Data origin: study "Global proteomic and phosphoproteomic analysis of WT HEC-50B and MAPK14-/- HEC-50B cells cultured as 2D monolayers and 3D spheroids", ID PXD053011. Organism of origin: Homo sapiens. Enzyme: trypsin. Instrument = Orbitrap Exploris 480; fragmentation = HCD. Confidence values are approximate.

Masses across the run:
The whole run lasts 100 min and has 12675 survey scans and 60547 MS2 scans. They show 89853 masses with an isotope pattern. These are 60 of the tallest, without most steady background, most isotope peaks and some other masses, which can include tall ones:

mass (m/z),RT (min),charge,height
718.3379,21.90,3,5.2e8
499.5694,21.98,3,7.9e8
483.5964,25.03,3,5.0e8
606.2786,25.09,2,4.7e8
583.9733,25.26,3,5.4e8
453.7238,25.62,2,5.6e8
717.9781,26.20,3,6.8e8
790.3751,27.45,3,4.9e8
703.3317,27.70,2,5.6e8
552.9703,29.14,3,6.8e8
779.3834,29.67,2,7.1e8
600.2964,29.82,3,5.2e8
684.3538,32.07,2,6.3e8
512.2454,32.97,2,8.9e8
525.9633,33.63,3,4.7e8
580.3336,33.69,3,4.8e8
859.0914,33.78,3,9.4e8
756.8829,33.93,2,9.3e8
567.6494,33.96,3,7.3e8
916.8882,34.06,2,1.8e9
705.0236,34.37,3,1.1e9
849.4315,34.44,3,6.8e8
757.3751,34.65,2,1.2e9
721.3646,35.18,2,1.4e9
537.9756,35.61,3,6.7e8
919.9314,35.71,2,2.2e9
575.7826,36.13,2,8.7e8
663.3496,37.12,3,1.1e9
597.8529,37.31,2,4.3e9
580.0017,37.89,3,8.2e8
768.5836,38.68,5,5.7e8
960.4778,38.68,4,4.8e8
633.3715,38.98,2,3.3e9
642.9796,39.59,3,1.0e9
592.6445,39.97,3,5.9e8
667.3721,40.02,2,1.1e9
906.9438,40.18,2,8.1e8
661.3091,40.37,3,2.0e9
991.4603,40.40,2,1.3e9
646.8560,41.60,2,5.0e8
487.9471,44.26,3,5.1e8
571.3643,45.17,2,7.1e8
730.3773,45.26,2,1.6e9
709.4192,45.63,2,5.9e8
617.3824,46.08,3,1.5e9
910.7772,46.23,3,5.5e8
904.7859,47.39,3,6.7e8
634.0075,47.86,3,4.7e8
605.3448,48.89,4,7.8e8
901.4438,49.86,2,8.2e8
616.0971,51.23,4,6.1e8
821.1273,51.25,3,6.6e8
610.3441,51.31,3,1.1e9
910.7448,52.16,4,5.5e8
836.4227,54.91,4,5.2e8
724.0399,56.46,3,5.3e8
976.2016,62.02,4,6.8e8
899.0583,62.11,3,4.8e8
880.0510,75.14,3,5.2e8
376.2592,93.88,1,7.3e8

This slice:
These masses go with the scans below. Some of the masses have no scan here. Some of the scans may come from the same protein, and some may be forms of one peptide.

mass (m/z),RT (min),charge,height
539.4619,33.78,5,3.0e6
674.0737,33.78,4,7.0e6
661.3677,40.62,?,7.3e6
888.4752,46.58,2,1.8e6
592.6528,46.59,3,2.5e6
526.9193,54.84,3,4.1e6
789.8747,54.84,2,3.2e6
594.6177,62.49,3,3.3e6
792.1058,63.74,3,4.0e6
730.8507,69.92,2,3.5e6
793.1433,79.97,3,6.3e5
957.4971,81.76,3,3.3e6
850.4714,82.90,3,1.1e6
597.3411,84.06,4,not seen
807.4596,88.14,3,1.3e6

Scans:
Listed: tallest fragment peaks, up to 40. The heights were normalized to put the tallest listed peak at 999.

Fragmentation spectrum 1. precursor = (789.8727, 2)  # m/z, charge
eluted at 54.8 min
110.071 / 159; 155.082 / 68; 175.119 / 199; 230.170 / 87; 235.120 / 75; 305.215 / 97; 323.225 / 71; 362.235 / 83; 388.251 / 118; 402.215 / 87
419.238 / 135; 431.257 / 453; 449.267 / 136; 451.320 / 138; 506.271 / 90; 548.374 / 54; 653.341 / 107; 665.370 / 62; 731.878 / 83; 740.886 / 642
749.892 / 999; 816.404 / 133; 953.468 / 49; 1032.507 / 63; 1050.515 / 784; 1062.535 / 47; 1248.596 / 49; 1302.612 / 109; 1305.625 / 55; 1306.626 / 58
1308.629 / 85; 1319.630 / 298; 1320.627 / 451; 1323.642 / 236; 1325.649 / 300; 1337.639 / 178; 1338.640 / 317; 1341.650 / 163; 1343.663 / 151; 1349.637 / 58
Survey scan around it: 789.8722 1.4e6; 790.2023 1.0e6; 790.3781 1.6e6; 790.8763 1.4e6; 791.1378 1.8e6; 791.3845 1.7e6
Assignment: (tmtpro)-GS(ph)PHYFSPFR
Estimated probability: 0.99
From: Serine/arginine-rich splicing factor 9 (SRSF9, Q13242)
Assigned peaks: y1 175.119; y3 419.238; y4 506.271; y5 653.341; y6 816.404; y7 953.468; y8 1050.515; b1 362.235; y3-NH3 402.215; y8-H2O 1032.507; b2-H3PO4 431.257; b4-H3PO4 665.370; b7-H3PO4 1062.535; parent-H3PO4²⁺ 740.886; int PH 235.120; H immonium 110.071; tag ion 305.215

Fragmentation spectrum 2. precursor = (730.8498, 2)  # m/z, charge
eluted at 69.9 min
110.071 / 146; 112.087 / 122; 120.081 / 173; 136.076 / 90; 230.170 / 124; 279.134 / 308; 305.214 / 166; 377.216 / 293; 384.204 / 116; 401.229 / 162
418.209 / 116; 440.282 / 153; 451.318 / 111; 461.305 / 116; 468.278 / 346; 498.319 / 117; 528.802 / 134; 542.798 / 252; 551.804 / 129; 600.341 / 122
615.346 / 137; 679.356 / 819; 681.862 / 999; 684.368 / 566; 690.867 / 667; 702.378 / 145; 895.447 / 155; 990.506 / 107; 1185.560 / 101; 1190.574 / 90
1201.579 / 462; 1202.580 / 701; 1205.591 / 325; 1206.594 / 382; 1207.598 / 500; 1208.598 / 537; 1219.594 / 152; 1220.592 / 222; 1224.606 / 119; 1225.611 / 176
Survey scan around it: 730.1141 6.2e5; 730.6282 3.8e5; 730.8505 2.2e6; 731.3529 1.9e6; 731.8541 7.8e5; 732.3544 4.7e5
Assignment: (tmtpro)-YFS(ph)PFRPY
Estimated probability: 0.99
From: Serine/arginine-rich splicing factor 9 (SRSF9, Q13242)
Assigned peaks: y2 279.134; y5 679.356; b1 468.278; b2 615.346; y3-NH3 418.209; y7-H3PO4 895.447; b3-H3PO4 684.368; b6-H3PO4²⁺ 542.798; a1 440.282; parent-H3PO4²⁺ 681.862; int PFR 401.229; R-NH3 immonium 112.087; F immonium 120.081; Y immonium 136.076; tag ion 305.214

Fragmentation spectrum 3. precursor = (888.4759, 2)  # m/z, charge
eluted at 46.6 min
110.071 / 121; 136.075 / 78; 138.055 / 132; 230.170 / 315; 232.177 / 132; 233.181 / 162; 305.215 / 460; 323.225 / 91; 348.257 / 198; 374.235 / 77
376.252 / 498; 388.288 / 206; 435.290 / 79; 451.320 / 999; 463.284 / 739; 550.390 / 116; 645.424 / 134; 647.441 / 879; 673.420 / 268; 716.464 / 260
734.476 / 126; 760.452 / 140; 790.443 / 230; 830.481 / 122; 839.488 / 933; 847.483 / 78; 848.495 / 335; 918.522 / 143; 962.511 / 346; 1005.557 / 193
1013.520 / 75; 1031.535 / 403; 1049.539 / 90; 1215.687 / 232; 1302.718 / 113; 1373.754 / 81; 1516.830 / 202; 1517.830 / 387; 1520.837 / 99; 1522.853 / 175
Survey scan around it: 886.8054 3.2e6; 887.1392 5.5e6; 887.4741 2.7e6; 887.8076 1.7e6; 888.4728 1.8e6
Assignment: (tmtpro)-ASPLSSDS(ph)PVK(tmtpro)
Estimated probability: 0.99
From: C2 domain-containing protein 2 (C2CD2, Q9Y426)
Assigned peaks: y1 451.320; y2 550.390; y3 647.441; b1 376.252; b2 463.284; b4 673.420; b5 760.452; b6 847.483; b7 962.511; y4-H3PO4 716.464; y6-H3PO4 918.522; y7-H3PO4 1005.557; y9-H3PO4 1215.687; y10-H3PO4 1302.718; b8-H3PO4 1031.535; a1 348.257; a2 435.290; a4 645.424; parent-H3PO4²⁺ 839.488; tag ion 305.215

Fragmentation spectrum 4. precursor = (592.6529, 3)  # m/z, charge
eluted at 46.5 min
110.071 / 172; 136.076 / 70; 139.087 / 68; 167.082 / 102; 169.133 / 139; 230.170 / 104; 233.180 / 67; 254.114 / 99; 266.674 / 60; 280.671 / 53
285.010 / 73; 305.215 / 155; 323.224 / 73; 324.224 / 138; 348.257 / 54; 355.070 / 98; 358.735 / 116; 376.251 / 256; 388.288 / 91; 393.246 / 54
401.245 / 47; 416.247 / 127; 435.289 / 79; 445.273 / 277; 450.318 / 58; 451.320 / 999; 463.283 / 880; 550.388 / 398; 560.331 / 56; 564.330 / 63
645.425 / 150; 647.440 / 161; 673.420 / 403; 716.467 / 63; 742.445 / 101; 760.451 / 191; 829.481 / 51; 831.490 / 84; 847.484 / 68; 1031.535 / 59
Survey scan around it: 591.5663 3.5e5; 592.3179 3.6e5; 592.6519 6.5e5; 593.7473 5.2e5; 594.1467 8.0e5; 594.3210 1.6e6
Same neutral mass as scan 3, at another charge and at about the same time. Shared peaks include that scan's b1, b2, b4, b5, b6, y1, y2 and y3.
Assignment: (tmtpro)-ASPLSSDS(ph)PVK(tmtpro)
Estimated probability: 0.99
From: C2 domain-containing protein 2 (C2CD2, Q9Y426)
Assigned peaks: y1 451.320; y2 550.388; y3 647.440; y3²⁺ 324.224; b1 376.251; b2 463.283; b3 560.331; b4 673.420; b5 760.451; b6 847.484; y4-H3PO4 716.467; y4-H3PO4²⁺ 358.735; y5-H3PO4 831.490; y5-H3PO4²⁺ 416.247; b2-H2O 445.273; b5-H2O 742.445; b6-H2O 829.481; b8-H3PO4 1031.535; a1 348.257; a2 435.289; a4 645.425; tag ion 305.215

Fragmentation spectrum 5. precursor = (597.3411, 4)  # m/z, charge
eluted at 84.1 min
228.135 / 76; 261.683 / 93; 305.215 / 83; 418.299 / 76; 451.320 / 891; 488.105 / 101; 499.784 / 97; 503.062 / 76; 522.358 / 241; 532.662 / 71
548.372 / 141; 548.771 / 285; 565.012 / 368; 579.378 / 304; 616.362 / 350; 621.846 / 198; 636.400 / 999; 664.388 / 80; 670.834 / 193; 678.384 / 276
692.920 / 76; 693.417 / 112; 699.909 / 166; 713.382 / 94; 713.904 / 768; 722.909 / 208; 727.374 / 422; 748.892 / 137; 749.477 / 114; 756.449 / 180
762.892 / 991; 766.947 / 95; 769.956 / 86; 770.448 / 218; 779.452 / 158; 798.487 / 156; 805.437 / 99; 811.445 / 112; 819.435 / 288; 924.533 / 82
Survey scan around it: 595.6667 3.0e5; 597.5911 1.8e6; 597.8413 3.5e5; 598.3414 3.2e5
Assignment: (tmtpro)-LES(ph)PERPFLAILGGAK(tmtpro)
Estimated probability: 0.99
From: Phosphoglycerate kinase 1 (PGK1, P00558)
Assigned peaks: y1 451.320; y2 522.358; y2²⁺ 261.683; y3 579.378; y4 636.400; y5 749.477; b1 418.299; b6²⁺ 548.771; b8²⁺ 670.834; b9²⁺ 727.374; b10²⁺ 762.892; b11²⁺ 819.435; b3-H3PO4 616.362; b6-H3PO4²⁺ 499.784; b8-H3PO4²⁺ 621.846; b9-H3PO4²⁺ 678.384; b10-H3PO4²⁺ 713.904; b11-H3PO4²⁺ 770.448; int LGG 228.135; tag ion 305.215

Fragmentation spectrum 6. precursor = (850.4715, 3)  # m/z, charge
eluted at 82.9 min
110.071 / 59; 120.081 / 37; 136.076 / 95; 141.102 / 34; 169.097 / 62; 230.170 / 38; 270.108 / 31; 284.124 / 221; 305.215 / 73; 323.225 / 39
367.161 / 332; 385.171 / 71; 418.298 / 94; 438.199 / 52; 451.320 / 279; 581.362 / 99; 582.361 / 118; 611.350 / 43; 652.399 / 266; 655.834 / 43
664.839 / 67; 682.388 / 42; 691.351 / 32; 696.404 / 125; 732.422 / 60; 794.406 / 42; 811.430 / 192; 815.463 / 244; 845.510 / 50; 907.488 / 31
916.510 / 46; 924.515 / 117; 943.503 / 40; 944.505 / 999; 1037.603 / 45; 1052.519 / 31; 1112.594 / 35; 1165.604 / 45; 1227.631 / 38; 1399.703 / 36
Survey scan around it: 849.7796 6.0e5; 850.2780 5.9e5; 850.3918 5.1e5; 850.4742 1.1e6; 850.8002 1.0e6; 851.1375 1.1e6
Assignment: (tmtpro)-LYAYEPADTALLLDNMK(tmtpro)
Estimated probability: 0.90
From: Anterior gradient protein 2 homolog (AGR2, O95994)
Assigned peaks: y1 451.320; y2 582.361; y3 696.404; y4 811.430; y5 924.515; y6 1037.603; b1 418.298; b2 581.362; b3 652.399; b4 815.463; b5 944.505; b7 1112.594; b8 1227.631; b10 1399.703; y4-NH3 794.406; y5-NH3 907.488; a5 916.510; int PA-CO 141.102; int PA 169.097; int PAD 284.124; int PADT 385.171; Y immonium 136.076; tag ion 305.215

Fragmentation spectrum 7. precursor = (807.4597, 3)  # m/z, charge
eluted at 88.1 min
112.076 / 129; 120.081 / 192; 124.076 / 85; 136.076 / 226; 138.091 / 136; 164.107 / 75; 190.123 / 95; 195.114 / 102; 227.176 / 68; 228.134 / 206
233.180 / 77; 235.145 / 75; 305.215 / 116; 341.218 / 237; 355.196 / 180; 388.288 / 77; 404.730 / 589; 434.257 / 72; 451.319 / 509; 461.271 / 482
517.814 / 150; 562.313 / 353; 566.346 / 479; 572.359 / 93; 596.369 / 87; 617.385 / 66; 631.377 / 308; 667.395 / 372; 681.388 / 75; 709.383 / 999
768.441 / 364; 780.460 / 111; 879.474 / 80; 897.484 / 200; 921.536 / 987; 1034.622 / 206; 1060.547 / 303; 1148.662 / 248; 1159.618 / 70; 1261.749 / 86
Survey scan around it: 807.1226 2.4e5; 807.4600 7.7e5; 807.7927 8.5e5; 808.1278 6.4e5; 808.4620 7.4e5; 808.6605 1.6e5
Assignment: (tmtpro)-EQFVLLNLVYETTDK(tmtpro)
Estimated probability: 0.99
From: Anterior gradient protein 2 homolog (AGR2, O95994)
Assigned peaks: y1 451.319; y2 566.346; y3 667.395; y4 768.441; y5 897.484; y6 1060.547; y7 1159.618; b1 434.257; b2 562.313; b3 709.383; b5 921.536; b6 1034.622; b7 1148.662; b8 1261.749; y5-H2O 879.474; a3 681.388; int LL 227.176; int LN 228.134; int LLN 341.218; F immonium 120.081; Y immonium 136.076; tag ion 305.215

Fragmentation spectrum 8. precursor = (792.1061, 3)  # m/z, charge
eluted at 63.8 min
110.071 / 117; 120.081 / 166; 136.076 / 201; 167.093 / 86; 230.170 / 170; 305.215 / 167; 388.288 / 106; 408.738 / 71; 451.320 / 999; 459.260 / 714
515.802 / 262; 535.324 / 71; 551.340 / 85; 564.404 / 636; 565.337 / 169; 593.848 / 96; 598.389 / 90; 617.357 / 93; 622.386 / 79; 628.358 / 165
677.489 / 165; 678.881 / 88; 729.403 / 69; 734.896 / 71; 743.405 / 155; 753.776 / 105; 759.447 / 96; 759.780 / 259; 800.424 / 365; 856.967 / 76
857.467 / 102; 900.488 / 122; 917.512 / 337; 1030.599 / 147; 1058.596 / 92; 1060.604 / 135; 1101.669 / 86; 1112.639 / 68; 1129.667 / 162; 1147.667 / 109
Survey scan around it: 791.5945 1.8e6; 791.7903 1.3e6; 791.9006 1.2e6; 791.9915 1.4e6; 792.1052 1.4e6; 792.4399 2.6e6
Assignment: (tmtpro)-RLNNDLVGS(ph)TENLLK(tmtpro)
Estimated probability: 0.90
Not ruled out: (tmtpro)-RLNNDLVGST(ph)ENLLK(tmtpro) [0.05]
From: Macoilin (MACO1, Q8N5G2)
Assigned peaks for the first candidate: y1 451.320; y2 564.404; y3 677.489; y10²⁺ 729.403; b5 917.512; b5²⁺ 459.260; b6 1030.599; b6²⁺ 515.802; b7 1129.667; b7²⁺ 565.337; b8²⁺ 593.848; y8-H3PO4 1147.667; b5-NH3 900.488; b7-NH3 1112.639; b9-H3PO4²⁺ 628.358; b10-H3PO4²⁺ 678.881; b11-H3PO4²⁺ 743.405; b12-H3PO4²⁺ 800.424; b13-H3PO4²⁺ 856.967; a7 1101.669; parent-H3PO4³⁺ 759.447; tag ion 305.215; b13-H3PO4²⁺+i 857.467

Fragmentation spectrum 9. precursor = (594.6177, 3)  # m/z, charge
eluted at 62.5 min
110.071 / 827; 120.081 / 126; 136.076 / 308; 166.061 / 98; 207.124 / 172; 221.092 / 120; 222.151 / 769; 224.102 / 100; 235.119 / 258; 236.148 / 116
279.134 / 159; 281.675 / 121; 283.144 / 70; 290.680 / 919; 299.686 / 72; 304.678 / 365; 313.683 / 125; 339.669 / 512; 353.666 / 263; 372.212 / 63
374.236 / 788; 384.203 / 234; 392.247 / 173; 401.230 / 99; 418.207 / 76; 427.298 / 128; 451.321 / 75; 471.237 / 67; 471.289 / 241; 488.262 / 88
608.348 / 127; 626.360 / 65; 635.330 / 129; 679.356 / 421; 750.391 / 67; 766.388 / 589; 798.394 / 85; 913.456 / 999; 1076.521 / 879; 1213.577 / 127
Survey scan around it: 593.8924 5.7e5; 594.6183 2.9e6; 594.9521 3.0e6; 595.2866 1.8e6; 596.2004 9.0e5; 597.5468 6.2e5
Assignment: (tmtpro)-S(ph)PHYFSPFRPY
Estimated probability: 0.99
From: Serine/arginine-rich splicing factor 9 (SRSF9, Q13242)
Assigned peaks: y2 279.134; y5 679.356; y6 766.388; y7 913.456; y8 1076.521; y9 1213.577; b3²⁺ 353.666; y3-NH3 418.207; y4-NH3²⁺ 283.144; b2-H3PO4 471.289; b3-H3PO4 608.348; b3-H3PO4²⁺ 304.678; int PH-CO 207.124; int PH 235.119; int PFR 401.230; int SPFR 488.262; H immonium 110.071; F immonium 120.081; Y immonium 136.076

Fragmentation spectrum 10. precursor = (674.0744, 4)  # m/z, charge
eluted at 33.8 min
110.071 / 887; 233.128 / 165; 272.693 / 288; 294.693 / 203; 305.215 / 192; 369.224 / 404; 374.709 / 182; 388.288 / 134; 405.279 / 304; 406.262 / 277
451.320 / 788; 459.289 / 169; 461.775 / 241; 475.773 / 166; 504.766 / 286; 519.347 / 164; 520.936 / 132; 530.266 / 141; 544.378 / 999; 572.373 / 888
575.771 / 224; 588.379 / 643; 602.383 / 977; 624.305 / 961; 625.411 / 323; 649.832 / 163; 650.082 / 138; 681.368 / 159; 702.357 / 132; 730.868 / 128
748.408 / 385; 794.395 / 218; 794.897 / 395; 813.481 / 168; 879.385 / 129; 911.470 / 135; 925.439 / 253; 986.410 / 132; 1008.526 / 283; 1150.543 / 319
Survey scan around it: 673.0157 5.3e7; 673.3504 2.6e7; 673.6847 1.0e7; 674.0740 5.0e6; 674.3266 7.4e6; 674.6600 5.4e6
Assignment: (tmtpro)-TLT(ph)PGGHAEHDGQPYC(cam)HK(tmtpro)
Estimated probability: 0.99
From: Cysteine-rich protein 2 (CRIP2, P52943)
Assigned peaks: y1 451.320; y2 588.379; y2²⁺ 294.693; y3 748.408; y3²⁺ 374.709; y5 1008.526; y5²⁺ 504.766; b1 406.262; b2 519.347; b3-H3PO4 602.383; b6-H3PO4 813.481; b7-H3PO4²⁺ 475.773; b13-H3PO4²⁺ 794.395; H immonium 110.071; tag ion 305.215; b13-H3PO4²⁺+i 794.897

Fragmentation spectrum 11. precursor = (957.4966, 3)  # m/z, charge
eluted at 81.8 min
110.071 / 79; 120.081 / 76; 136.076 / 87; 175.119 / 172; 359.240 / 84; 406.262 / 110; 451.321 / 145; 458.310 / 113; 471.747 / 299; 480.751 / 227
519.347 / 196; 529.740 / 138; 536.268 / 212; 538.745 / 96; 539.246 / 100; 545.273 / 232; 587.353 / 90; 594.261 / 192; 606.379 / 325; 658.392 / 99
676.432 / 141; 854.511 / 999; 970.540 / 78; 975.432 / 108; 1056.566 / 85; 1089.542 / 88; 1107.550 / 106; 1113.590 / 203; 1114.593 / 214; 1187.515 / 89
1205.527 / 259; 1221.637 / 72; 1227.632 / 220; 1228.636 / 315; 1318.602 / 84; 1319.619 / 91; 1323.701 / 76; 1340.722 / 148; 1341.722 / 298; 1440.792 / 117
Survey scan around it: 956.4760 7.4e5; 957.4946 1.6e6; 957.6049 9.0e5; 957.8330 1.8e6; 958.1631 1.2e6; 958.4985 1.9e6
Assignment: (tmtpro)-TLSS(ph)SDTELLVLNGSDPVAEVAIR
Estimated probability: 0.55
Not ruled out: (tmtpro)-TLSSS(ph)DTELLVLNGSDPVAEVAIR [0.40]
From: C2 domain-containing protein 2 (C2CD2, Q9Y426)
Assigned peaks for the first candidate: y1 175.119; y3 359.240; y4 458.310; y5 587.353; y6 658.392; y8 854.511; y10 1056.566; y11 1113.590; y12 1227.632; y13 1340.722; b1 406.262; b2 519.347; b3 606.379; b6 975.432; b8 1205.527; b9 1318.602; y13-NH3 1323.701; b8-H3PO4 1107.550; b8-H2O 1187.515; y11+i 1114.593; y12+i 1228.636

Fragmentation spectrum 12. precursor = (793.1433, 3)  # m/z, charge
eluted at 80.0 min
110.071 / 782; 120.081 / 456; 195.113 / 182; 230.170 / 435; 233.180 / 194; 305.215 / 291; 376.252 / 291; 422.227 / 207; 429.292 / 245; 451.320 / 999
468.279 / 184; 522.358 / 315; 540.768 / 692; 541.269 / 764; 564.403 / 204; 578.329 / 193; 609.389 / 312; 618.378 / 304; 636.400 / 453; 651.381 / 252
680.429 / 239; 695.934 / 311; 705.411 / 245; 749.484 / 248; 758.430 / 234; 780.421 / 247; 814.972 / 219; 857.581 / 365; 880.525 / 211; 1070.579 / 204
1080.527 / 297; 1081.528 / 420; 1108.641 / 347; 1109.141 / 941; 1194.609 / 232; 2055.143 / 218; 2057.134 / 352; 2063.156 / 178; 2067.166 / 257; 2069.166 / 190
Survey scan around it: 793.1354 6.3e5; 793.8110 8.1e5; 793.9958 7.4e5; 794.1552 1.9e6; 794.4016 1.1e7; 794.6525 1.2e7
Relative to scan 5, this peptide measures about 8.93 Da lighter. The peaks in common include that scan's y1, y2, y4 and y5. Shifted by that mass, divided by the ion's charge: that scan's b10²⁺ to 758.430 (b11²⁺ here), b11²⁺ to 814.972 (b12²⁺ here).
Assignment: (tmtpro)-ALESPERPFLAILGGAK(tmtpro)
Estimated probability: 0.99
From: Phosphoglycerate kinase 1 (PGK1, P00558)
Assigned peaks: y1 451.320; y2 522.358; y4 636.400; y5 749.484; y14²⁺ 880.525; b1 376.252; b3 618.378; b4 705.411; b11²⁺ 758.430; b12²⁺ 814.972; b7-NH3 1070.579; F immonium 120.081; tag ion 305.215

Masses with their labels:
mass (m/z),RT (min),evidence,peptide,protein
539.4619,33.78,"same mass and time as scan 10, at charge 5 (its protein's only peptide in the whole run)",(tmtpro)-TLT(ph)PGGHAEHDGQPYC(cam)HK(tmtpro),CRIP2 (rests on one peptide)
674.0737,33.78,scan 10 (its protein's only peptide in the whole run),(tmtpro)-TLT(ph)PGGHAEHDGQPYC(cam)HK(tmtpro),CRIP2 (rests on one peptide)
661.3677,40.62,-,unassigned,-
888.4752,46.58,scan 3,(tmtpro)-ASPLSSDS(ph)PVK(tmtpro),C2CD2
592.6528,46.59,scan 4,(tmtpro)-ASPLSSDS(ph)PVK(tmtpro),C2CD2
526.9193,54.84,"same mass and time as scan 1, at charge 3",(tmtpro)-GS(ph)PHYFSPFR,SRSF9
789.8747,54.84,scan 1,(tmtpro)-GS(ph)PHYFSPFR,SRSF9
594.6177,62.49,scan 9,(tmtpro)-S(ph)PHYFSPFRPY,SRSF9
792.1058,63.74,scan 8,(tmtpro)-RLNNDLVGS(ph)TENLLK(tmtpro) (site uncertain),MACO1
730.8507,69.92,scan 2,(tmtpro)-YFS(ph)PFRPY,SRSF9
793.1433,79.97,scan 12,(tmtpro)-ALESPERPFLAILGGAK(tmtpro),PGK1
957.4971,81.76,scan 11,(tmtpro)-TLSS(ph)SDTELLVLNGSDPVAEVAIR (site uncertain),C2CD2
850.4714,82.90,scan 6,(tmtpro)-LYAYEPADTALLLDNMK(tmtpro),AGR2
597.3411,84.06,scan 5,(tmtpro)-LES(ph)PERPFLAILGGAK(tmtpro),PGK1
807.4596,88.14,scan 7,(tmtpro)-EQFVLLNLVYETTDK(tmtpro),AGR2

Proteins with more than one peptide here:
- Scans 1, 2 and 9: 3 peptides of Serine/arginine-rich splicing factor 9 (SRSF9, Q13242). These scans cover residues 210-221 of its 221 residues.
- Scans 3, 4 and 11: 2 peptides of C2 domain-containing protein 2 (C2CD2, Q9Y426). These scans cover residues 434-444 and 471-494 of its 696 residues.
- Scans 5 and 12: 2 peptides of Phosphoglycerate kinase 1 (PGK1, P00558). These scans cover residues 200-216 of its 417 residues.
- Scans 6 and 7: 2 peptides of Anterior gradient protein 2 homolog (AGR2, O95994). These scans cover residues 102-116 and 149-165 of its 175 residues.